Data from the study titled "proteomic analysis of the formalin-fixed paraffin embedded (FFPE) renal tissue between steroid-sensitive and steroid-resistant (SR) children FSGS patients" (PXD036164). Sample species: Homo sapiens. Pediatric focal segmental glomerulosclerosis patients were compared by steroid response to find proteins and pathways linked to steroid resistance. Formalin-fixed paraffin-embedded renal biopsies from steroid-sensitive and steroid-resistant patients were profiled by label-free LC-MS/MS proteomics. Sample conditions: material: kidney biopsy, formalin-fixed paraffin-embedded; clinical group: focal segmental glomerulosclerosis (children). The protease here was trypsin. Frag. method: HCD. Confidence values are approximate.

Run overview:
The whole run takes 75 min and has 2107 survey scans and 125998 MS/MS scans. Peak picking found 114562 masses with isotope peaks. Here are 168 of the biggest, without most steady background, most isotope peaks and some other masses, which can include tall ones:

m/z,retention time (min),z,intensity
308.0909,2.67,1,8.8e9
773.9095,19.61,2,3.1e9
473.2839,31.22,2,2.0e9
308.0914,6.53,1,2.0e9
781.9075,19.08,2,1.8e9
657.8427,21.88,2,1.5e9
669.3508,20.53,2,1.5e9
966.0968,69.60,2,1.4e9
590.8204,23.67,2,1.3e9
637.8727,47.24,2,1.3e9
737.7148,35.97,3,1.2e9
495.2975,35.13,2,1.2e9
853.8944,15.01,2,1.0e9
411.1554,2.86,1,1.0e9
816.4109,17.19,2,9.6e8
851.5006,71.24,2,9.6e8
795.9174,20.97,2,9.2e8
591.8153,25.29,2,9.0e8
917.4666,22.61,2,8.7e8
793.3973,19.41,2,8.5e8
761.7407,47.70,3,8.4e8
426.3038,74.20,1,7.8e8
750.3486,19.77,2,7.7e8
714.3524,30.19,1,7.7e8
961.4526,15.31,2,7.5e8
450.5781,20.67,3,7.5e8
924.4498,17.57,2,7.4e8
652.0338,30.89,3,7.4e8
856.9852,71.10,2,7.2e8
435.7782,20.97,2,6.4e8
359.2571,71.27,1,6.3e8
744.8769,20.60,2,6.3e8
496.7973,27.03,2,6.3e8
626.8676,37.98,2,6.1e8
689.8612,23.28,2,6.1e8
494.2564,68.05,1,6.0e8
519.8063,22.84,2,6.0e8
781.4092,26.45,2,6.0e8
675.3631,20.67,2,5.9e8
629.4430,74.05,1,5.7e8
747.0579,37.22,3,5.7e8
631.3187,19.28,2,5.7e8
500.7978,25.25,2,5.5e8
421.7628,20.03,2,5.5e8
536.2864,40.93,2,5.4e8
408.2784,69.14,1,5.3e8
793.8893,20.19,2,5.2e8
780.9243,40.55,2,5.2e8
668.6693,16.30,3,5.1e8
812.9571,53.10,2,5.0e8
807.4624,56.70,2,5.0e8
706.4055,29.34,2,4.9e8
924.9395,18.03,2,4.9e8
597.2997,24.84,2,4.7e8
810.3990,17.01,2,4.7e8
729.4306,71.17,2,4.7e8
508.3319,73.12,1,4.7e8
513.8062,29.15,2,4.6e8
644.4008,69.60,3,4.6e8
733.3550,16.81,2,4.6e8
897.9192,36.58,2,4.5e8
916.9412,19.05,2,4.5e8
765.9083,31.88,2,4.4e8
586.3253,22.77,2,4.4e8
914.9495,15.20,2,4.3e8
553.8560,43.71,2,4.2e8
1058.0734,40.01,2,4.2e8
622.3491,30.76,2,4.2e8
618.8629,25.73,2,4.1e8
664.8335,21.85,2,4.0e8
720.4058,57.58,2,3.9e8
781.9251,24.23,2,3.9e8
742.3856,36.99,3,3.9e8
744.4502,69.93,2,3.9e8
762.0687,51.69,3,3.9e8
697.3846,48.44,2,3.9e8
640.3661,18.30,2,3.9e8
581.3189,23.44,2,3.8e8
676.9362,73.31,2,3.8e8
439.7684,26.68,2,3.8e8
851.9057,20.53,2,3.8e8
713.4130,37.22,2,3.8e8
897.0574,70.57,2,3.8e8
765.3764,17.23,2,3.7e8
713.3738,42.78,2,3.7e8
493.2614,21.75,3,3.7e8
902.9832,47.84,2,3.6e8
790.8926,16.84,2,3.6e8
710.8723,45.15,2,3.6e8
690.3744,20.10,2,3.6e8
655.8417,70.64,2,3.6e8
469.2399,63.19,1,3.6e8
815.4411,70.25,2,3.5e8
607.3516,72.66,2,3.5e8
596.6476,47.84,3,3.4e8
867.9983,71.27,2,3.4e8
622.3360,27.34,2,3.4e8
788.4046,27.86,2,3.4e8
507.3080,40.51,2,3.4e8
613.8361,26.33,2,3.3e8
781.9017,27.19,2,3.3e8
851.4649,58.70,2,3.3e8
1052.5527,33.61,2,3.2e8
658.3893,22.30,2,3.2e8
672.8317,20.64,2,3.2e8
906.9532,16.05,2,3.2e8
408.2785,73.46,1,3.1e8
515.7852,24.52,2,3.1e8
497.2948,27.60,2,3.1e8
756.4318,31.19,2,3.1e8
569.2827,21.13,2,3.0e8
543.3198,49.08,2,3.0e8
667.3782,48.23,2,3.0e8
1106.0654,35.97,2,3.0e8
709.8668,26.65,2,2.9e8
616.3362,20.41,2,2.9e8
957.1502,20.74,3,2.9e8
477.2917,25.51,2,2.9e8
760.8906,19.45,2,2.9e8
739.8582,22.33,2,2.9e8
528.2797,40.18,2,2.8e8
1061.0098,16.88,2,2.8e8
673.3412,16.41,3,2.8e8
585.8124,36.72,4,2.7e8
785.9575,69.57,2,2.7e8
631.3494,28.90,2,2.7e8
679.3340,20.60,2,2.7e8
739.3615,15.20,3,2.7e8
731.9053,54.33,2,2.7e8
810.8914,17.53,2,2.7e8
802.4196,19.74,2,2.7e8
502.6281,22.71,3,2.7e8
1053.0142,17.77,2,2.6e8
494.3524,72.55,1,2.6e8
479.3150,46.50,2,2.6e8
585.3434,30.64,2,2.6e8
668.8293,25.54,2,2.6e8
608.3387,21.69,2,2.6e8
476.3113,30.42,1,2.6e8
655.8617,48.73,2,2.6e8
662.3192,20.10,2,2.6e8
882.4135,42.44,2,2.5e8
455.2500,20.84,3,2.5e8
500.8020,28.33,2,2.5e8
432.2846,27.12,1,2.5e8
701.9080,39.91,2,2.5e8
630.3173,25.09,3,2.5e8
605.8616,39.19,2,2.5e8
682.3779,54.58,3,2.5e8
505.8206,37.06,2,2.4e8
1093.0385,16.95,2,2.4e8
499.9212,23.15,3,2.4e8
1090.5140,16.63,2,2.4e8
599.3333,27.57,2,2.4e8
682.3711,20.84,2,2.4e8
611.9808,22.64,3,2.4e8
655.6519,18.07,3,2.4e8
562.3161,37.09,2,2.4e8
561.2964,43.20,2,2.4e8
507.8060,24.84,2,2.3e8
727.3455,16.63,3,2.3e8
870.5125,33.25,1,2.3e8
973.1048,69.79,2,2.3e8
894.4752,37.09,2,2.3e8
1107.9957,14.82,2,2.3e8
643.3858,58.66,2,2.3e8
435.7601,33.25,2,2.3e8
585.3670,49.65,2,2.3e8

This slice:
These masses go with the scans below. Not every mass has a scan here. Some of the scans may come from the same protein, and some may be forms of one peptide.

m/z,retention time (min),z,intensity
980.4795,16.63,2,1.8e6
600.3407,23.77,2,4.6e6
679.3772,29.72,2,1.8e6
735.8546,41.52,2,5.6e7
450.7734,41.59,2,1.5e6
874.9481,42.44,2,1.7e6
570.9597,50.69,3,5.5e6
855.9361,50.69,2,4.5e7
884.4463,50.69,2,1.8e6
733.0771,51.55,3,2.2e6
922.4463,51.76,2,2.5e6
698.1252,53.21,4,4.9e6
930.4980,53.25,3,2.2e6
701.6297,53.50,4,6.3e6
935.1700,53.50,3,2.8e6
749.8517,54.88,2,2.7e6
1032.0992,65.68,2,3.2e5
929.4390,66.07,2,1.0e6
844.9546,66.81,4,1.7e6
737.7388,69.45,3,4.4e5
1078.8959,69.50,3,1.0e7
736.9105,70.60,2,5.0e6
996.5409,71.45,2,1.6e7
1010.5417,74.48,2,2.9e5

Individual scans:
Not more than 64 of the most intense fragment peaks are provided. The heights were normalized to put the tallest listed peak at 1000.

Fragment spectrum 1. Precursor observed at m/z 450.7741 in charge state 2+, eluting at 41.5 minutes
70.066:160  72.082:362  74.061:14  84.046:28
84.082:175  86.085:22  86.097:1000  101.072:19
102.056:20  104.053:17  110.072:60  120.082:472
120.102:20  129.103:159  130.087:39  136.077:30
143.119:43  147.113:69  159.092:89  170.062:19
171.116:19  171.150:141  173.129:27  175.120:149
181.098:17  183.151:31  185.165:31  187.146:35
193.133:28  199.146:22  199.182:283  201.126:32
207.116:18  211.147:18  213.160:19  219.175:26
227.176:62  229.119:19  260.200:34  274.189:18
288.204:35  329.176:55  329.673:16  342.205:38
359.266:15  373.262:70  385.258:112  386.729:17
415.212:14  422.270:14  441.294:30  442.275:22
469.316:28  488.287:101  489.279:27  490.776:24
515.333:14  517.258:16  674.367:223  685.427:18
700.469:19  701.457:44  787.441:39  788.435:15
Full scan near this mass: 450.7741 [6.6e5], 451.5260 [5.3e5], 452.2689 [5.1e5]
Ions assigned: y1 at 175.120, y2 at 274.189, y3 at 373.262, y4 at 488.287, y5 at 674.367, y6 at 787.441, b2 at 227.176, y5-NH3 2+ at 329.176, a2 at 199.182, a3 at 385.258, int. VV-CO at 171.150, int. VV at 199.146, V immonium at 72.082, L/I immonium at 86.097, W immonium at 159.092
Peptide call: LLWDVVR - 0.99
Protein: ATP-binding cassette sub-family C member 6 (ABCC6, O95255)

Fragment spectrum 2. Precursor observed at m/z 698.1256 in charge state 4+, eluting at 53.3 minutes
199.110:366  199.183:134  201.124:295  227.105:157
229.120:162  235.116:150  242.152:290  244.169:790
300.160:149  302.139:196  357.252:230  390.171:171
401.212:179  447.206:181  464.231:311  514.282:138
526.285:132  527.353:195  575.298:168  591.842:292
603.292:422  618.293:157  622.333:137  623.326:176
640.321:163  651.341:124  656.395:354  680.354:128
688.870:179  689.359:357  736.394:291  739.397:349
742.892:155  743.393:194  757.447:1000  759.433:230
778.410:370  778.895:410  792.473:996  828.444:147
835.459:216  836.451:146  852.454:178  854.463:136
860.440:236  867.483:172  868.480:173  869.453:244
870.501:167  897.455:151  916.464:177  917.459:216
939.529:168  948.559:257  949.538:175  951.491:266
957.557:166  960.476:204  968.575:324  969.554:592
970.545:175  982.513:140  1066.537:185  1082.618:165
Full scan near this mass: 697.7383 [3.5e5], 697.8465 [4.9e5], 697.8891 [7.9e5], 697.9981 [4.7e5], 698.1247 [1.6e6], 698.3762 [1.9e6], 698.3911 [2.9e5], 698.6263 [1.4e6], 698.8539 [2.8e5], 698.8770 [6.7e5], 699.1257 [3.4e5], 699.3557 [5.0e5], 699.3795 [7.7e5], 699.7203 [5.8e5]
Ions assigned: y2 at 244.169, y3 at 357.252, y5 at 527.353, y6 at 656.395, y7 at 757.447, y9 at 957.557, b2 at 242.152, b4 at 526.285, b5 at 640.321, b6 at 739.397, b7 at 867.483, b12 2+ at 742.892, b13 2+ at 778.410, b16 2+ at 960.476, int. LDA at 300.160, int. TEA at 302.139, int. PEY at 390.171, b12 2+ M+1 at 743.393, b7 M+1 at 868.480
Peptide call: IQFHNVKPEYLDAYNSLTEAVLPK - 0.99
Protein: Protein NipSnap homolog 1 (NIPSNAP1, Q9BPW8)

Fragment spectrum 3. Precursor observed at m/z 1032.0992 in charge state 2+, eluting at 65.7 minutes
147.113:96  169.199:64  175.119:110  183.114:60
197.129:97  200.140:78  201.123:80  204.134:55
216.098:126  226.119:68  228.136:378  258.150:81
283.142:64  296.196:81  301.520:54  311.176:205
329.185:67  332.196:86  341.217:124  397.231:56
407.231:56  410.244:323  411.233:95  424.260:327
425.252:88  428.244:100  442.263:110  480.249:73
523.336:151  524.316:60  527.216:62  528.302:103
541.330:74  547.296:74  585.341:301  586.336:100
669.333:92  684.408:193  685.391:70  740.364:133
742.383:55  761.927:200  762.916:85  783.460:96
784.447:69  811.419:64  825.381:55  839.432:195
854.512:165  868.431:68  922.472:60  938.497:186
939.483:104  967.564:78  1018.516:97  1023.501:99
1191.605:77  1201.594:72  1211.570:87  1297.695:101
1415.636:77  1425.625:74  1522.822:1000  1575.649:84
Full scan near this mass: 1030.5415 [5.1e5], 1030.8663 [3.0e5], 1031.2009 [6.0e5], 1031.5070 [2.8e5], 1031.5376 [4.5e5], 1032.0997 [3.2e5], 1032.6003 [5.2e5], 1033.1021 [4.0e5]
Ions assigned: y1 at 147.113, y2 at 204.134, y4 at 332.196, y7 at 585.341, y8 at 684.408, y9 at 783.460, y10 at 854.512, y16 at 1522.822, y16 2+ at 761.927, b2 at 228.136, b3 at 341.217, b4 at 442.263, b5 at 541.330, y3-NH3 at 258.150, b4-H2O at 424.260, b5-NH3 at 524.316, a2 at 200.140, int. TV-H2O at 183.114, int. VP at 197.129, int. TV at 201.123, int. PQ at 226.119, int. PQG at 283.142, int. NLT at 329.185
Peptide call: INLTVPQGC(cam)LLAVVGPVGAGK - 0.99
Protein: ATP-binding cassette sub-family C member 6 (ABCC6, O95255)

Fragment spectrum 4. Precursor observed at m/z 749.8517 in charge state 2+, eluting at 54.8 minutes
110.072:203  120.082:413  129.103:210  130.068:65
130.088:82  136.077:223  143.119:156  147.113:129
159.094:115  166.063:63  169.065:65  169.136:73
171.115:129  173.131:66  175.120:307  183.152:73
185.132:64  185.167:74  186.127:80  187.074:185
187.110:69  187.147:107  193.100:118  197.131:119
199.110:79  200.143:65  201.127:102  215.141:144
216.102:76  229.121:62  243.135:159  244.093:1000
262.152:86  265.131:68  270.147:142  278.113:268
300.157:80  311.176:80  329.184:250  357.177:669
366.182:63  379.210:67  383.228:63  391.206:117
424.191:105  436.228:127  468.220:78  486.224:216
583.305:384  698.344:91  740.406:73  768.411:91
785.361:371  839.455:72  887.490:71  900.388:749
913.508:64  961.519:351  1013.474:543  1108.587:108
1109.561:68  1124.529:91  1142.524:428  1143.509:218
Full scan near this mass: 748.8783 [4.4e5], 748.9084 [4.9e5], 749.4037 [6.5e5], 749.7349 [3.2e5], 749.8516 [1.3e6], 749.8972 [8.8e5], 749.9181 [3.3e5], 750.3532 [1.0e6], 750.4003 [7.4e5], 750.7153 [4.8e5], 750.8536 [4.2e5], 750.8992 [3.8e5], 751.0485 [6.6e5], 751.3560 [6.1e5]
Ions assigned: y1 at 175.120, y3 at 379.210, y4 at 436.228, y5 at 583.305, y7 at 785.361, y8 at 900.388, y9 at 1013.474, y10 at 1142.524, b2 at 187.074, b3 at 244.093, b4 at 357.177, b5 at 486.224, a4 at 329.184, int. GL-CO at 143.119, int. GL at 171.115, int. LE-CO at 215.141, int. ID at 229.121, int. LE at 243.135, int. GLE at 300.157, F immonium at 120.082
Peptide call: (fo)-TGGLEIDSDFGGFR - 0.90
Protein: Apoptosis-inducing factor 1, mitochondrial (AIFM1, O95831)

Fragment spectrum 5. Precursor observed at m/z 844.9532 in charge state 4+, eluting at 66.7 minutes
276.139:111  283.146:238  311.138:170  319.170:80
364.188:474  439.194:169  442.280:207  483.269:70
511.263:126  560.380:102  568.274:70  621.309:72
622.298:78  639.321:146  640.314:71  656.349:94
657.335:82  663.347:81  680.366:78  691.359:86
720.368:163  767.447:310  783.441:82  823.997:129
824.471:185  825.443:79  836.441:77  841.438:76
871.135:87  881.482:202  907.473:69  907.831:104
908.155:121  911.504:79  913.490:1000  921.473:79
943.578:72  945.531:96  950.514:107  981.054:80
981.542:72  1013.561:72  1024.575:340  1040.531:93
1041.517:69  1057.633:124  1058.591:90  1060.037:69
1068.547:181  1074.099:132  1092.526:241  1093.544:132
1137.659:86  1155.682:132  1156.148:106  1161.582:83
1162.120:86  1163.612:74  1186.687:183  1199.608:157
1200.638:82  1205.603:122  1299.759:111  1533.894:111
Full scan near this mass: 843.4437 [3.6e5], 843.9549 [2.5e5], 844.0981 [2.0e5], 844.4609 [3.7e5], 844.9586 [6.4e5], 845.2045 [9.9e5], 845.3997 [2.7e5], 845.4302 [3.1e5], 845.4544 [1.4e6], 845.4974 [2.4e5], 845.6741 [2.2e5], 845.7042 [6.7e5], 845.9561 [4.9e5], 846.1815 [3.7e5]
Ions assigned: y5 at 560.380, y10 at 943.578, y11 at 1057.633, y12 at 1186.687, y13 at 1299.759, y15 at 1533.894, y15 2+ at 767.447, y16 2+ at 823.997, y17 2+ at 881.482, y18 2+ at 945.531, y19 2+ at 981.054, y20 2+ at 1024.575, y21 2+ at 1074.099, y26 3+ at 913.490, b3 at 364.188, b4 at 511.263, b5 at 639.321, b5-H2O at 621.309, b5-NH3 at 622.298, int. FQ at 276.139
Peptide call: SIYFQPPSFYVSAQDLPHIENGGVAVLTGK(me)K - 0.75; or SIYFQPPSFYVSAQDLPHIENGGVAVLTGKK(me) - 0.05
Positional isomers that this scan does not fully resolve.
Protein: Apoptosis-inducing factor 1, mitochondrial (AIFM1, O95831)

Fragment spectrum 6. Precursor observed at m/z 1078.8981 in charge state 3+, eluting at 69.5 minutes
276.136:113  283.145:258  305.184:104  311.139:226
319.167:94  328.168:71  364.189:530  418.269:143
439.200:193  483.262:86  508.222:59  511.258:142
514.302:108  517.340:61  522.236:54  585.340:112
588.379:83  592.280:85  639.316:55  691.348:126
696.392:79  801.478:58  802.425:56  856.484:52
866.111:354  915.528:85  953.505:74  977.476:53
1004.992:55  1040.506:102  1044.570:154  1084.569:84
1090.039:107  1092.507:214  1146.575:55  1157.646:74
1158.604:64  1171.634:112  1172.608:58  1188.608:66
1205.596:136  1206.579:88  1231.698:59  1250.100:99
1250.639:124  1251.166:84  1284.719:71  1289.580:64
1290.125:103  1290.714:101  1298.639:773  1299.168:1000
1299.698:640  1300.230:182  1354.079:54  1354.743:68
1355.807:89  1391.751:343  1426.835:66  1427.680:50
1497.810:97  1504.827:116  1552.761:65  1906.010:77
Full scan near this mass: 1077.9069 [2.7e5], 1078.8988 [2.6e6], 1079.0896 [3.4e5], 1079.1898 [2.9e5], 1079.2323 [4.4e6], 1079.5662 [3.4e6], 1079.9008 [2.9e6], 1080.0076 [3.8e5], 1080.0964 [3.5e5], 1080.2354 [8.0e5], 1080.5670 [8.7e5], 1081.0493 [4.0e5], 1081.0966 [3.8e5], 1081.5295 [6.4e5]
Ions assigned: y3 at 305.184, y4 at 418.269, y5 at 517.340, y6 at 588.379, y9 at 801.478, y10 at 915.528, y11 at 1044.570, y12 at 1157.646, y14 at 1391.751, y14 2+ at 696.392, y15 at 1504.827, y19 at 1906.010, y19 2+ at 953.505, y21 2+ at 1084.569, b3 at 364.189, b4 at 511.258, b5 at 639.316, a4 at 483.262, int. YFQ at 439.200, int. PPSFY at 592.280, int. PPSFYV at 691.348
Peptide call: SIYFQPPSFYVSAQDLPHIENGGVAVLTGK - 0.99
Protein: Apoptosis-inducing factor 1, mitochondrial (AIFM1, O95831)

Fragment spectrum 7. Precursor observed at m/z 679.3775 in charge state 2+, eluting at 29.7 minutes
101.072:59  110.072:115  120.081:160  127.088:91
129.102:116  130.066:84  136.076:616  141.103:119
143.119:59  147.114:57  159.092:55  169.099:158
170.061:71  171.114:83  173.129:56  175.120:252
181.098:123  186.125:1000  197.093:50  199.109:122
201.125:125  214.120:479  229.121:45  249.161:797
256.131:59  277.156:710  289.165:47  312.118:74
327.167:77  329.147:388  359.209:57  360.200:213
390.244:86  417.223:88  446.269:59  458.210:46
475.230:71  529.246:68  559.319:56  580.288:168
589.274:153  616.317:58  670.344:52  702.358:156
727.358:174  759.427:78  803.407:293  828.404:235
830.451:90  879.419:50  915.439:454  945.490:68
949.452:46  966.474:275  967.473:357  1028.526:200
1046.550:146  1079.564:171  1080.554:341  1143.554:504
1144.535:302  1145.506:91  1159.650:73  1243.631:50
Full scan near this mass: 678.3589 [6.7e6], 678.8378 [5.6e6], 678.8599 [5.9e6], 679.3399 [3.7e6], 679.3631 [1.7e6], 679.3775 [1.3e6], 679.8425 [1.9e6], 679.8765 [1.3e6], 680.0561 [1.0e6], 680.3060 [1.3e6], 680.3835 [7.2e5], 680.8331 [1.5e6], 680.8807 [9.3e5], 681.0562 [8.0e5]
Ions assigned: y1 at 175.120, y3 at 359.209, y5 at 559.319, y7 at 759.427, y9 at 945.490, y10 at 1046.550, y11 at 1159.650, b2 at 199.109, y10-H2O at 1028.526, y12-NH3 at 1243.631, b2-H2O at 181.098, a2 at 171.114
Peptide call: PTITDASLSLPSR - 0.85
Protein: Caldesmon (CALD1, Q05682)

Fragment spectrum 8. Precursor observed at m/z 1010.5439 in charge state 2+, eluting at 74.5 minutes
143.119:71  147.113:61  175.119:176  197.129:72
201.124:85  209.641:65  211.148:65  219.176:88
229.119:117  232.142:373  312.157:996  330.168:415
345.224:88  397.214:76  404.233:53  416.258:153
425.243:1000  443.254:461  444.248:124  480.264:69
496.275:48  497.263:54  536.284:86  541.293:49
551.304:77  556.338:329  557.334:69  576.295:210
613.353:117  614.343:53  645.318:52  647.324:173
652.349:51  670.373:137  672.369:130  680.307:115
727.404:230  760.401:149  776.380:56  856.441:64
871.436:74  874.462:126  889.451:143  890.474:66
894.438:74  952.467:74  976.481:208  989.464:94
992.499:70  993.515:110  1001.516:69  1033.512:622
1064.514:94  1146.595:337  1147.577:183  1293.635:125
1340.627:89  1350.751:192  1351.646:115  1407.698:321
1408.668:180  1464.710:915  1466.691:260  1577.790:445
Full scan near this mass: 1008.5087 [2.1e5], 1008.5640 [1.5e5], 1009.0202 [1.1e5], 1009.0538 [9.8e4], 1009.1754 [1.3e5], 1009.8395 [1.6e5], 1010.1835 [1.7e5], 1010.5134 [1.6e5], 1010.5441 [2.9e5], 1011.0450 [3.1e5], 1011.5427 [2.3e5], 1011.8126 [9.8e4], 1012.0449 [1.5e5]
Ions assigned: y1 at 175.119, y2 at 232.142, y3 at 345.224, y4 at 416.258, y5 at 576.295, y6 at 647.324, y7 at 760.401, y8 at 889.451, y9 at 976.481, y10 at 1033.512, y11 at 1146.595, y14 at 1407.698, y15 at 1464.710, y16 at 1577.790, b2 at 229.119, b3 at 330.168, b4 at 443.254, b5 at 556.338, b6 at 613.353, b7 at 670.373, b8 at 727.404, b9 at 874.462, y8-H2O at 871.436, b3-H2O at 312.157, b4-H2O at 425.243, b9-H2O at 856.441, a2 at 201.124, parent-H2O 2+ at 1001.516
Peptide call: (fo)-SITIIGGGFLGSELAC(cam)ALGR - 0.90
Protein: Apoptosis-inducing factor 1, mitochondrial (AIFM1, O95831)

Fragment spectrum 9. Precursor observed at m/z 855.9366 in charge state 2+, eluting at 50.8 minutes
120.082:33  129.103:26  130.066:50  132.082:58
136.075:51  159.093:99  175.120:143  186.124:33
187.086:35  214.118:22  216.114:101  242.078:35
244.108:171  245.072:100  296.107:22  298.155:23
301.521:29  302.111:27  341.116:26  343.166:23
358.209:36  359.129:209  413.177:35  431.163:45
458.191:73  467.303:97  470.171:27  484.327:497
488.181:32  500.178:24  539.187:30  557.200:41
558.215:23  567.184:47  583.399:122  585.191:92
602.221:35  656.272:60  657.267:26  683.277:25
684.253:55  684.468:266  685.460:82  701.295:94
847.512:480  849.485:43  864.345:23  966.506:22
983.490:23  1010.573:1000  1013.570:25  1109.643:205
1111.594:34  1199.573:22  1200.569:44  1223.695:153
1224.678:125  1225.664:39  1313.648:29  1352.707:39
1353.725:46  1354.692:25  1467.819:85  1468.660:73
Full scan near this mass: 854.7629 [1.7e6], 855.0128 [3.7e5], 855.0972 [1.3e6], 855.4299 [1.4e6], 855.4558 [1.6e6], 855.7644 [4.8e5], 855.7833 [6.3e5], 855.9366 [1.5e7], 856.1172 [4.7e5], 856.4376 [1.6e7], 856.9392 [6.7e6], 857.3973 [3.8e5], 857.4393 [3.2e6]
Ions assigned: y1 at 175.120, y4 at 484.327, y5 at 583.399, y7 at 847.512, y8 at 1010.573, y9 at 1109.643, y10 at 1223.695, y11 at 1352.707, b2 at 244.108, b3 at 359.129, b4 at 488.181, b5 at 602.221, b6 at 701.295, b7 at 864.345, y4-NH3 at 467.303, b4-H2O at 470.171, b5-NH3 at 585.191, b6-H2O at 683.277, b6-NH3 at 684.253, a2 at 216.114, int. NV-CO at 186.124, int. NV at 214.118, int. ENV at 343.166, int. DENV at 458.191, Y immonium at 136.075, W immonium at 159.093
Peptide call: GWDENVYYTVPLVR - 0.99
Protein: Protein NipSnap homolog 1 (NIPSNAP1, Q9BPW8)

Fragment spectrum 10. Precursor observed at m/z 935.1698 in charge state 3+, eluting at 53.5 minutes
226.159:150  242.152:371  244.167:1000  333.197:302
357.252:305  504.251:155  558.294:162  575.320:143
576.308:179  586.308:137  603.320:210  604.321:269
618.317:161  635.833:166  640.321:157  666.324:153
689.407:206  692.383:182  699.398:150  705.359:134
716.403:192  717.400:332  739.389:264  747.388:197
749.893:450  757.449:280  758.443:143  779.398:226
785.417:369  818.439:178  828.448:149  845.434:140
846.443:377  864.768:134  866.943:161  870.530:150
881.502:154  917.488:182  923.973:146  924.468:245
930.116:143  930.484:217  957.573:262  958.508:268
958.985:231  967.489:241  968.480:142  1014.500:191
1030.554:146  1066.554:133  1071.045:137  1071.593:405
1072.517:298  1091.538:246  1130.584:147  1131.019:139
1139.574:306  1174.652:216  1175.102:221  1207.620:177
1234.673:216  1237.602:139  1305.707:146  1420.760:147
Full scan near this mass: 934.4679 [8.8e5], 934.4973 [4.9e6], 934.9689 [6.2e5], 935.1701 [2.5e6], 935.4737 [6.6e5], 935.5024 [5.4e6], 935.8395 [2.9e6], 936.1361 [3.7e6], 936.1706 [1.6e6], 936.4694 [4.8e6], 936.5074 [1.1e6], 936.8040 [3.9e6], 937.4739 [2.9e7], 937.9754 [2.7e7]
Compared with scan 2, this peptide measures about 14.01 Da heavier. The peaks in common include that scan's b2, b5, b6, y2, y3, y7 and y9. Shifted by that mass, divided by the ion's charge: that scan's b7 to 881.502, b12 2+ to 749.893, b13 2+ to 785.417, b16 2+ to 967.489.
Ions assigned: y2 at 244.167, y3 at 357.252, y7 at 757.449, y8 at 870.530, y9 at 957.573, y10 at 1071.593, y11 at 1234.673, y12 at 1305.707, y13 at 1420.760, b2 at 242.152, b5 at 640.321, b6 at 739.389, b7 at 881.502, b10 2+ at 635.833, b11 2+ at 692.383, b12 2+ at 749.893, b13 2+ at 785.417, b14 2+ at 866.943, b15 2+ at 923.973, b16 2+ at 967.489, y20-H2O 2+ at 1130.584, b16-NH3 2+ at 958.985, b15 2+ M+1 at 924.468
Peptide call: IQFHNVK(me)PEYLDAYNSLTEAVLPK - 0.85
Protein: Protein NipSnap homolog 1 (NIPSNAP1, Q9BPW8)

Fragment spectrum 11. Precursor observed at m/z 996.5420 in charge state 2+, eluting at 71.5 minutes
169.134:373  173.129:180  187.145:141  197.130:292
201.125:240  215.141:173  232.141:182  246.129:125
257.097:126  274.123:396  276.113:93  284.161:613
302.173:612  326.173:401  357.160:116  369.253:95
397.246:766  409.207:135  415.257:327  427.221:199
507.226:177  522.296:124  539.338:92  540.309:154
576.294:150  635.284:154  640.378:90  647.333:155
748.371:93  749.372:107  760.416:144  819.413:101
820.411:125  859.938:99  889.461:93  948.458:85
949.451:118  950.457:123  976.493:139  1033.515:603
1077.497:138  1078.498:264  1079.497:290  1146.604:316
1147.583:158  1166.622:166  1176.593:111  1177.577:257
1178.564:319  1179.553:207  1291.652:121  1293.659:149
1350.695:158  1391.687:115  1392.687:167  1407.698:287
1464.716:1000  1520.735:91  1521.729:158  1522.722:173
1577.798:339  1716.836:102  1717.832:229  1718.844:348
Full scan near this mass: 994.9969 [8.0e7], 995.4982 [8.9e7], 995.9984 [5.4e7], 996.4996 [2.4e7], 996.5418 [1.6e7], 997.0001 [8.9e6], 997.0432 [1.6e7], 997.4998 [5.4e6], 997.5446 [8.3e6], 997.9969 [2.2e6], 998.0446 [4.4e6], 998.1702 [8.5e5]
Against scan 8, the neutral mass is about 28.00 Da lighter. Shared peaks include that scan's y2, y5, y6, y7, y8, y9, y10 and y11. Moved by the same mass: scan 8's b3 to 302.173, b4 to 415.257.
Ions assigned: y2 at 232.141, y5 at 576.294, y6 at 647.333, y7 at 760.416, y8 at 889.461, y9 at 976.493, y10 at 1033.515, y11 at 1146.604, y12 at 1293.659, y13 at 1350.695, b2 at 201.125, b3 at 302.173, b4 at 415.257, b3-H2O at 284.161, b4-H2O at 397.246, a2 at 173.129, int. IT-CO at 187.145, int. IT-H2O at 197.130, int. IT at 215.141
Peptide call: SITIIGGGFLGSELAC(cam)ALGR - 0.99
Protein: Apoptosis-inducing factor 1, mitochondrial (AIFM1, O95831)
Likely co-fragmented peptide: IC(cam)PVETLVEEAIQC(cam)AEK [z=2] - b2 at 274.123, y4 at 507.226, y5 at 635.284, y6 at 748.371, y7 at 819.413, y9 at 1077.497

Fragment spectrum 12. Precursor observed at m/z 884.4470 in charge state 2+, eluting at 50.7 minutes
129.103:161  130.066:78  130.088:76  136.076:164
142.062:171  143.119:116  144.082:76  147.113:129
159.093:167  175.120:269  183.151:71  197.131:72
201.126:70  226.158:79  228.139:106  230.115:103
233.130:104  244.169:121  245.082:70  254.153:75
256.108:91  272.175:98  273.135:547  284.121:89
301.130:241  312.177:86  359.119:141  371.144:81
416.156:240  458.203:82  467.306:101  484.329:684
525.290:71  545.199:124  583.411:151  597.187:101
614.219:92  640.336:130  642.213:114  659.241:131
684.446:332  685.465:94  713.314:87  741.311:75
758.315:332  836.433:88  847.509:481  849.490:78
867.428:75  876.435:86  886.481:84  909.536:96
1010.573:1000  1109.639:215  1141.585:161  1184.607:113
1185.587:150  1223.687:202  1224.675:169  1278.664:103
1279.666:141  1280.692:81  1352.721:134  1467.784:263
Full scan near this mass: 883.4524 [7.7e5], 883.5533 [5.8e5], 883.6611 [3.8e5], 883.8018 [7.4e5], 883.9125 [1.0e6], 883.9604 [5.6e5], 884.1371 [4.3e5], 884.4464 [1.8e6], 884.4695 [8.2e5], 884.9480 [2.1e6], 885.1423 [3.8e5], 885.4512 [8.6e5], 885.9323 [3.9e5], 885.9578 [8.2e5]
Compared with scan 9, this peptide measures about 57.02 Da heavier. Recurring here: that scan's y1, y4, y7, y8, y9, y10 and y11. Moved by the same mass: that scan's b2 to 301.130, b3 to 416.156, b4 to 545.199, b5 to 659.241, b6 to 758.315.
Ions assigned: y1 at 175.120, y4 at 484.329, y6 at 684.446, y7 at 847.509, y8 at 1010.573, y9 at 1109.639, y10 at 1223.687, y11 at 1352.721, b2 at 301.130, b3 at 416.156, b4 at 545.199, b5 at 659.241, b6 at 758.315, y4-NH3 at 467.306, b5-NH3 at 642.213, a2 at 273.135, int. VP at 197.131, int. TV at 201.126, int. DEN at 359.119, Y immonium at 136.076, W immonium at 159.093
Peptide call: (cam)-GWDENVYYTVPLVR - 0.75
Protein: Protein NipSnap homolog 1 (NIPSNAP1, Q9BPW8), if the peptide is right

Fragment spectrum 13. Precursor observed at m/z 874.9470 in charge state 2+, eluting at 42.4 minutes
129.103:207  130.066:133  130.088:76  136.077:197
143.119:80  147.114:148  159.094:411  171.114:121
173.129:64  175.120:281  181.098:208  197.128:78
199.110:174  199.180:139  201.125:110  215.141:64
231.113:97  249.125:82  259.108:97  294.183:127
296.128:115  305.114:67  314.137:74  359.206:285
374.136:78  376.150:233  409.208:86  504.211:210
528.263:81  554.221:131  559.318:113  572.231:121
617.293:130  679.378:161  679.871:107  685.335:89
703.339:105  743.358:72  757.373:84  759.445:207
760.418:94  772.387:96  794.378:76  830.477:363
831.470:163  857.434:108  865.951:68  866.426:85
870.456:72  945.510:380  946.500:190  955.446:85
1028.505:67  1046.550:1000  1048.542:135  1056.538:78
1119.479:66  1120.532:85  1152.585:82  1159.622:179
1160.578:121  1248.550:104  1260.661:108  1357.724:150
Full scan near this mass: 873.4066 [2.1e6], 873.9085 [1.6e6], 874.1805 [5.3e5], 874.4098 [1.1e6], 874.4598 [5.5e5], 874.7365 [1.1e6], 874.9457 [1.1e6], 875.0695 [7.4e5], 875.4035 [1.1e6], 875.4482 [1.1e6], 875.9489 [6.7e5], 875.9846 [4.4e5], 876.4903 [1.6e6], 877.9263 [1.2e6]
Relative to scan 7, this peptide measures about 391.14 Da heavier. Recurring here: that scan's y1, y3, y5, y7, y9 and y10.
Ions assigned: y1 at 175.120, y3 at 359.206, y5 at 559.318, y7 at 759.445, y8 at 830.477, y9 at 945.510, y10 at 1046.550, y11 at 1159.622, y12 at 1260.661, y13 at 1357.724, y13 2+ at 679.378, b6 at 703.339, b2-H2O at 259.108, b3-H2O at 374.136, b5-H2O at 572.231, b6-H2O at 685.335, a2 at 249.125, parent-H2O 2+ at 865.951, parent-NH3 2+ at 866.426, int. PT-CO at 171.114, int. SL-CO at 173.129, int. PT-H2O at 181.098, int. TI-H2O at 197.128, int. PT at 199.110, int. SL at 201.125, int. TI at 215.141, int. DPT-H2O at 296.128, int. DPT at 314.137
Peptide call: EFDPTITDASLSLPSR - 0.99
Protein: Caldesmon (CALD1, Q05682)

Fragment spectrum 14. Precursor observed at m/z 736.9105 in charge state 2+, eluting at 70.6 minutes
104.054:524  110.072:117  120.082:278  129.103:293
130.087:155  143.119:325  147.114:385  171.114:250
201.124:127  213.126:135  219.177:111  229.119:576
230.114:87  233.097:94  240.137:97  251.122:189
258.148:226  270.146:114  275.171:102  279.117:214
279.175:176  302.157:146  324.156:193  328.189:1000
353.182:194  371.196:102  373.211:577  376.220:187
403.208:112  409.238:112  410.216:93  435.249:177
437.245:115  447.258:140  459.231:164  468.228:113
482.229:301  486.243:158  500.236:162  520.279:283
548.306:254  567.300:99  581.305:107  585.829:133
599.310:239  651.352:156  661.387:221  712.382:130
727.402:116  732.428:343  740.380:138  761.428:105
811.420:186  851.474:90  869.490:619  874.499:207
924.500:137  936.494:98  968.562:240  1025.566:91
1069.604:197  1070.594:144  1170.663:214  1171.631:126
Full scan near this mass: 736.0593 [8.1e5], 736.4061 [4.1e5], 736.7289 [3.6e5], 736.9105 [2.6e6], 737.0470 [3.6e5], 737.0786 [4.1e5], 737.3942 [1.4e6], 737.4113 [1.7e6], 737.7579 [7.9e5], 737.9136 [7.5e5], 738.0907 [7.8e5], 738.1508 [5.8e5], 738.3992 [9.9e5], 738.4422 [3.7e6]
Ions assigned: y1 at 147.114, y3 at 373.211, y4 at 520.279, y6 at 761.428, y7 at 874.499, b2 at 213.126, b3 at 270.146, b4 at 371.196, b5 at 500.236, b6 at 599.310, b7 at 712.382, y1-H2O at 129.103, y1-NH3 at 130.087, y2-H2O at 258.148, b4-H2O at 353.182, b5-H2O at 482.229, b6-H2O at 581.305, b9-NH3 at 936.494, F immonium at 120.082
Peptide call: (fo)-ALGTEVIQLFPEK - 0.90
Protein: Apoptosis-inducing factor 1, mitochondrial (AIFM1, O95831)

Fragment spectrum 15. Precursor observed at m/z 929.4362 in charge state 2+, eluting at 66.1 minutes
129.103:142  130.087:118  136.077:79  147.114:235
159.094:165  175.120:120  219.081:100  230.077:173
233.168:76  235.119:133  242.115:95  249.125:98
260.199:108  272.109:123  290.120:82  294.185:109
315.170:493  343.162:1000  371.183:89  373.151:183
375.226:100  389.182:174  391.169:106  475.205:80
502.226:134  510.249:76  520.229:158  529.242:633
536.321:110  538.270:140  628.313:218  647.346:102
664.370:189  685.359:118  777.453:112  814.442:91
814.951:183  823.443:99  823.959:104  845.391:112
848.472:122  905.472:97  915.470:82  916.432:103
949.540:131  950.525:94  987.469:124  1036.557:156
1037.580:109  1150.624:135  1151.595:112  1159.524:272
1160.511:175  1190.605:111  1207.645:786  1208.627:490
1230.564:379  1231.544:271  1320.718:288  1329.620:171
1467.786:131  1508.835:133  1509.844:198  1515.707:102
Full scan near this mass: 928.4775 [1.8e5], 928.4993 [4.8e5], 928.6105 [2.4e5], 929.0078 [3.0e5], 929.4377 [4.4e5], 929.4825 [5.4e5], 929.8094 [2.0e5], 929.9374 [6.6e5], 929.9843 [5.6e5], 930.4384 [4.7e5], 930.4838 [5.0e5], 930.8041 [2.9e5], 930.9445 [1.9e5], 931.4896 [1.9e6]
Ions assigned: y1 at 147.114, y2 at 260.199, y3 at 375.226, y5 at 685.359, y6 at 845.391, y7 at 916.432, y8 at 987.469, y10 at 1159.524, y11 at 1230.564, y12 at 1329.620, y13 at 1515.707, b2 at 230.077, b3 at 343.162, b4 at 529.242, b5 at 628.313, y1-H2O at 129.103, y1-NH3 at 130.087, a3 at 315.170, Y immonium at 136.077, W immonium at 159.094
Peptide call: (fo)-SNIWVAGDAAC(cam)FYDIK - 0.90
Protein: Apoptosis-inducing factor 1, mitochondrial (AIFM1, O95831)

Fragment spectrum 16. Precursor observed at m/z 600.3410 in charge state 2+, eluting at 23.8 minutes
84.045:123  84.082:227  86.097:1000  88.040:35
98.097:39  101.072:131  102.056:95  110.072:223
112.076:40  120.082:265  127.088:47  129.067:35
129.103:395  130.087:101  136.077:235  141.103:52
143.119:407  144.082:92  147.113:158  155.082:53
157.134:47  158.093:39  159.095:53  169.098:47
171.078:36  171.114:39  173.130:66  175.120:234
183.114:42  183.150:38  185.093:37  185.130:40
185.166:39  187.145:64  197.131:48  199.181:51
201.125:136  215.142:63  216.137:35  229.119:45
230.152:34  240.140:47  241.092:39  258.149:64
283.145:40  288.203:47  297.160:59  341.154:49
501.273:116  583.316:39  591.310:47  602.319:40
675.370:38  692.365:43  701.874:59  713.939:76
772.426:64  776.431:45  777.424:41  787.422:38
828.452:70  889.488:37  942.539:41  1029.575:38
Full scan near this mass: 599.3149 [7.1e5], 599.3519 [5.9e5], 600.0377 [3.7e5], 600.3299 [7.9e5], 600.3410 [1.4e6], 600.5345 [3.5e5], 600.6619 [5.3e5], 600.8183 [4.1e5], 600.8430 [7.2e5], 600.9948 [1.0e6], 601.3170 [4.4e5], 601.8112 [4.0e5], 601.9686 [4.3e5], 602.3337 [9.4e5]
Ions assigned: y1 at 147.113, y4 at 501.273, y5 at 602.319, y7 at 772.426, y9 at 942.539, y10 at 1029.575, b1 at 171.114, b2 at 258.149, y1-H2O at 129.103, y1-NH3 at 130.087, b2-H2O at 240.140, b3-H2O at 297.160, a1 at 143.119, a2 at 230.152, E-H2O immonium at 84.045, K-NH3 immonium at 84.082, L/I immonium at 86.097, Q immonium at 101.072, E immonium at 102.056
Peptide call: (cam)-ISGLGLTPEQK - 0.70
Protein: Apoptosis-inducing factor 1, mitochondrial (AIFM1, O95831), if the peptide is right

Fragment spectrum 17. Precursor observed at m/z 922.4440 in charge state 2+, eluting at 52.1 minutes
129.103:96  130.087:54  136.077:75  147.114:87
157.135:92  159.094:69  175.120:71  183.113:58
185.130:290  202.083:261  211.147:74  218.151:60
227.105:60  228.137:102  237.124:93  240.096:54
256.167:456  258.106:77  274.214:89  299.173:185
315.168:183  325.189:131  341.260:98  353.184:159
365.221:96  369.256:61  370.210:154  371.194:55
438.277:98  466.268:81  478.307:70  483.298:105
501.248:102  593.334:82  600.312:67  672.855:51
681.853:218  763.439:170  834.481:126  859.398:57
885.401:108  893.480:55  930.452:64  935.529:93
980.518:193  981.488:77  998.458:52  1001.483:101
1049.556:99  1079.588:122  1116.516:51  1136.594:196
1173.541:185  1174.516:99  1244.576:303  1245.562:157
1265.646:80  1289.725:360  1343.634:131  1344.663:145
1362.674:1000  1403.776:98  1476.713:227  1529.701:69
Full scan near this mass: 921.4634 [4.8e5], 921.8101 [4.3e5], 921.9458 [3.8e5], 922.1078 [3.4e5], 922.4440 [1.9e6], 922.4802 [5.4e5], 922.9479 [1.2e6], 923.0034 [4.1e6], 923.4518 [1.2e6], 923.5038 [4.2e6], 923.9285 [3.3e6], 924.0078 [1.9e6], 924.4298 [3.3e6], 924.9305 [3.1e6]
Ions assigned: none
Peptide call: unassigned

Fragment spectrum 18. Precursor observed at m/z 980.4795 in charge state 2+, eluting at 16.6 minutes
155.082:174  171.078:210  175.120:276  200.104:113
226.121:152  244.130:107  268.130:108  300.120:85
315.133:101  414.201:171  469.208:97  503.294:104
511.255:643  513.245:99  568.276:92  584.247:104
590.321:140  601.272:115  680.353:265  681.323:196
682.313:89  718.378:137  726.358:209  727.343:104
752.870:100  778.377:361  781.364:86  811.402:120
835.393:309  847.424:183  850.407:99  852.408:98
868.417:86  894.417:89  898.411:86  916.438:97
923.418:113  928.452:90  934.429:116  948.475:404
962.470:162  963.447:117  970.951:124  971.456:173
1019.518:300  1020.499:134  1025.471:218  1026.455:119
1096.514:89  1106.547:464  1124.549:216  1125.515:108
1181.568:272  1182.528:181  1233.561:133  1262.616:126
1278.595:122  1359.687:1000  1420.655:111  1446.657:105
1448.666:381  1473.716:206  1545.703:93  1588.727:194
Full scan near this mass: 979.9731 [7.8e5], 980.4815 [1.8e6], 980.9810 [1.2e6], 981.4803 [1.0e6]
Ions assigned: y1 at 175.120, y5 at 503.294, y6 at 590.321, y7 at 718.378, y8 at 847.424, y9 at 948.475, y10 at 1019.518, y11 at 1106.547, y12 at 1262.616, y13 at 1359.687, y13 2+ at 680.353, y14 at 1473.716, y15 at 1588.727, y17 2+ at 894.417, b3 at 244.130, y16-NH3 2+ at 850.407, b2-H2O at 155.082, b3-H2O at 226.121, b5-H2O at 469.208, b9-H2O at 923.418, parent-H2O 2+ at 971.456, int. AQ at 200.104
Peptide call: ATAQDNPK(fo)SATEQSGTGIR - 0.90
Protein: Apoptosis-inducing factor 1, mitochondrial (AIFM1, O95831)

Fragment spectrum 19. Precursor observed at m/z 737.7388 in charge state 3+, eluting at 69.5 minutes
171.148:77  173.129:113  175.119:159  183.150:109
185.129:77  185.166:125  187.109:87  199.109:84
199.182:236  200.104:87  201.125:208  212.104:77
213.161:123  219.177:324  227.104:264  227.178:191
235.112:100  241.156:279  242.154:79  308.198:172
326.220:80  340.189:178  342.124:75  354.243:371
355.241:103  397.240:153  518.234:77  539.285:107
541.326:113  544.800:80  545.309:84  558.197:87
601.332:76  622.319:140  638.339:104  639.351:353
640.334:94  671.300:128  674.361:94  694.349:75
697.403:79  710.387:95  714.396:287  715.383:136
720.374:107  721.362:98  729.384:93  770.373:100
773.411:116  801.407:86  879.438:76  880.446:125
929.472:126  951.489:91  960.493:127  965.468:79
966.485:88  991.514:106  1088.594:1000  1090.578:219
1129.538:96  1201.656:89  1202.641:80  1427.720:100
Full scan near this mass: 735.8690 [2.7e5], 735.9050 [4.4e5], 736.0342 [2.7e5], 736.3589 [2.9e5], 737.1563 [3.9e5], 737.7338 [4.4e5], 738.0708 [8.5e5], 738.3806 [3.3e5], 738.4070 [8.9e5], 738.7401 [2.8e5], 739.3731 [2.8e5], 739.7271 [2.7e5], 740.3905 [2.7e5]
Ions assigned: y5 at 541.326, y9 at 1088.594, y9 2+ at 544.800, y10 at 1201.656, y10 2+ at 601.332, y12 2+ at 714.396, y16 2+ at 929.472, b2 at 241.156, b3 at 354.243, b11-H2O at 1202.641, a2 at 213.161, int. PPL at 308.198, int. PEL at 340.189
Peptide call: (fo)-VLIVSEDPELPYMRPPLSK - 0.35
Protein: Apoptosis-inducing factor 1, mitochondrial (AIFM1, O95831), if the peptide is right

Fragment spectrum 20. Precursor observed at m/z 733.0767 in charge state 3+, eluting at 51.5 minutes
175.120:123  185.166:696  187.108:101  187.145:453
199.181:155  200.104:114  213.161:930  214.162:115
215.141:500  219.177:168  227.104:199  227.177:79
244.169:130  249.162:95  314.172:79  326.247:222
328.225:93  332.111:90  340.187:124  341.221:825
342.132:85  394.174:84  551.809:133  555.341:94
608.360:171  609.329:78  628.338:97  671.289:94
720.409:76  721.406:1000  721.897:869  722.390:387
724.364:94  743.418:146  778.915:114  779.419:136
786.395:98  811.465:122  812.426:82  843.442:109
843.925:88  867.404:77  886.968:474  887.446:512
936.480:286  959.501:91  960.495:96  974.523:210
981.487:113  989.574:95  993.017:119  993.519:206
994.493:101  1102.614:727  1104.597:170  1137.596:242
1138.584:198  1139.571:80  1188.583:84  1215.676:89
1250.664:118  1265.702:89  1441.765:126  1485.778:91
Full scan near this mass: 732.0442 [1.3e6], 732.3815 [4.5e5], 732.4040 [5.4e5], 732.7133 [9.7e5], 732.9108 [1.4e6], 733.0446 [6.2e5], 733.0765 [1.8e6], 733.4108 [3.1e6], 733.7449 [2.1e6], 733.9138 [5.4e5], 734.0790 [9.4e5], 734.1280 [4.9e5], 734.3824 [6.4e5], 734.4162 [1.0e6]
Ions assigned: y5 at 555.341, y9 at 1102.614, y9 2+ at 551.809, y10 at 1215.676, y10 2+ at 608.360, y12 at 1441.765, y12 2+ at 721.406, y13 2+ at 778.915, y14 2+ at 843.442, y15 2+ at 886.968, y16 2+ at 936.480, y17 2+ at 993.017, b2 at 213.161, b3 at 326.247, a2 at 185.166, int. SED at 332.111, int. PEL at 340.187, int. EDP at 342.132, y13 2+ M+1 at 779.419, y17 2+ M+1 at 993.519
Peptide call: VLIVSEDPELPYMRPPLSK(me) - 0.20; or VLIVSEDPELPYMR(me)PPLSK - 0.15
Positional isomers that this scan does not fully resolve.
Protein: Apoptosis-inducing factor 1, mitochondrial (AIFM1, O95831), if the peptide is right

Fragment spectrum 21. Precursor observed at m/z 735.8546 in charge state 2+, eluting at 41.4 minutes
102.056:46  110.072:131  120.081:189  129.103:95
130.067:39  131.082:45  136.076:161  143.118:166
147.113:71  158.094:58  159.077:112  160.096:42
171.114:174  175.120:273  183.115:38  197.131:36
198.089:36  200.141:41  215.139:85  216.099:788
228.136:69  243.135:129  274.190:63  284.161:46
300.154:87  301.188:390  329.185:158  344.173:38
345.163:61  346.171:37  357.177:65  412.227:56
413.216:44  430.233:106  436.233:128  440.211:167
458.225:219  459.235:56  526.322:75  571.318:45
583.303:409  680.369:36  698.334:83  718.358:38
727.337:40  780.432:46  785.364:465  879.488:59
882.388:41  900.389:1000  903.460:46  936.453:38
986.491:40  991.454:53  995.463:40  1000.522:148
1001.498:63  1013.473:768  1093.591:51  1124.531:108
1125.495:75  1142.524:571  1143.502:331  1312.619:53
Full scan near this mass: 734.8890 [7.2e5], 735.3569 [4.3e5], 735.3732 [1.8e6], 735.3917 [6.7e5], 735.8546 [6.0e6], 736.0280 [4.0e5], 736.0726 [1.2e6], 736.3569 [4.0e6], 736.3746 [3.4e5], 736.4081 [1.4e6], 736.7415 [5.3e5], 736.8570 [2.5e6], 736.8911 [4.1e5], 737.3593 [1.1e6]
Against scan 4, the neutral mass is about 27.99 Da lighter. The peaks in common include scan 4's y1, y4, y5, y7, y8, y9 and y10. Shifted by that mass: that scan's b2 to 159.077, b3 to 216.099, b4 to 329.185, b5 to 458.225.
Ions assigned: y1 at 175.120, y4 at 436.233, y5 at 583.303, y6 at 698.334, y7 at 785.364, y8 at 900.389, y9 at 1013.473, y10 at 1142.524, y12 at 1312.619, b2 at 159.077, b3 at 216.099, b4 at 329.185, b5 at 458.225, b6 at 571.318, y1-NH3 at 158.094, y8-H2O at 882.388, y9-H2O at 995.463, y10-NH3 at 1125.495, b3-H2O at 198.089, b5-H2O at 440.211, a2 at 131.082, a4 at 301.188, a5 at 430.233, parent-NH3 2+ at 727.337, int. GL-CO at 143.118, int. GL at 171.114, int. LE-CO at 215.139, int. GGL at 228.136, int. LE at 243.135, int. GGLE at 357.177, E immonium at 102.056, F immonium at 120.081
Peptide call: TGGLEIDSDFGGFR - 0.99
Protein: Apoptosis-inducing factor 1, mitochondrial (AIFM1, O95831)

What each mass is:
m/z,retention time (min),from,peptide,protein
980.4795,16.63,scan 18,ATAQDNPK(fo)SATEQSGTGIR,AIFM1
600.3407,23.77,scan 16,(cam)-ISGLGLTPEQK (uncertain),"AIFM1, if the peptide is right"
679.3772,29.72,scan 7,PTITDASLSLPSR,CALD1
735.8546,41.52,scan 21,TGGLEIDSDFGGFR,AIFM1
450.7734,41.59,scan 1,LLWDVVR,ABCC6
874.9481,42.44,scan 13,EFDPTITDASLSLPSR,CALD1
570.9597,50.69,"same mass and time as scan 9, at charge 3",GWDENVYYTVPLVR,NIPSNAP1
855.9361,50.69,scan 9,GWDENVYYTVPLVR,NIPSNAP1
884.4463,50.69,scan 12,(cam)-GWDENVYYTVPLVR (uncertain),"NIPSNAP1, if the peptide is right"
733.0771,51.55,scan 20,VLIVSEDPELPYMRPPLSK(me) (only a guess),"AIFM1, if the peptide is right"
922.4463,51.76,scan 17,no label,-
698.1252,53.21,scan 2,IQFHNVKPEYLDAYNSLTEAVLPK,NIPSNAP1
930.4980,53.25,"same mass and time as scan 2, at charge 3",IQFHNVKPEYLDAYNSLTEAVLPK,NIPSNAP1
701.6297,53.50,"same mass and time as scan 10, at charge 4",IQFHNVK(me)PEYLDAYNSLTEAVLPK,NIPSNAP1
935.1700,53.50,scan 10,IQFHNVK(me)PEYLDAYNSLTEAVLPK,NIPSNAP1
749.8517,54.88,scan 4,(fo)-TGGLEIDSDFGGFR,AIFM1
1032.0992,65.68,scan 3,INLTVPQGC(cam)LLAVVGPVGAGK,ABCC6
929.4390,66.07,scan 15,(fo)-SNIWVAGDAAC(cam)FYDIK,AIFM1
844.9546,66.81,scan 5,SIYFQPPSFYVSAQDLPHIENGGVAVLTGK(me)K (site uncertain),AIFM1
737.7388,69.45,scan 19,(fo)-VLIVSEDPELPYMRPPLSK (only a guess),"AIFM1, if the peptide is right"
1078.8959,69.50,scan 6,SIYFQPPSFYVSAQDLPHIENGGVAVLTGK,AIFM1
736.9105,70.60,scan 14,(fo)-ALGTEVIQLFPEK,AIFM1
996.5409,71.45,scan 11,SITIIGGGFLGSELAC(cam)ALGR,AIFM1
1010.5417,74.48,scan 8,(fo)-SITIIGGGFLGSELAC(cam)ALGR,AIFM1

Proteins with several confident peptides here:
- Scans 1 and 3: 2 peptides of ATP-binding cassette sub-family C member 6 (ABCC6, O95255). These scans cover residues 649-669 and 1024-1030 of its 1503 residues.
- Scans 2, 9 and 10: 2 peptides of Protein NipSnap homolog 1 (NIPSNAP1, Q9BPW8). These scans cover residues 74-97 and 255-268 of its 284 residues. Scan 12 may belong here too.
- Scans 4, 5, 6, 8, 11, 14, 15, 18 and 21: 7 peptides of Apoptosis-inducing factor 1, mitochondrial (AIFM1, O95831). These scans cover residues 202-232, 302-321, 325-337, 409-422, 431-446 and 511-529 of its 613 residues. Scans 16, 19 and 20 may belong here too.
- Scans 7 and 13: 2 peptides of Caldesmon (CALD1, Q05682). These scans cover residues 120-135 of its 793 residues.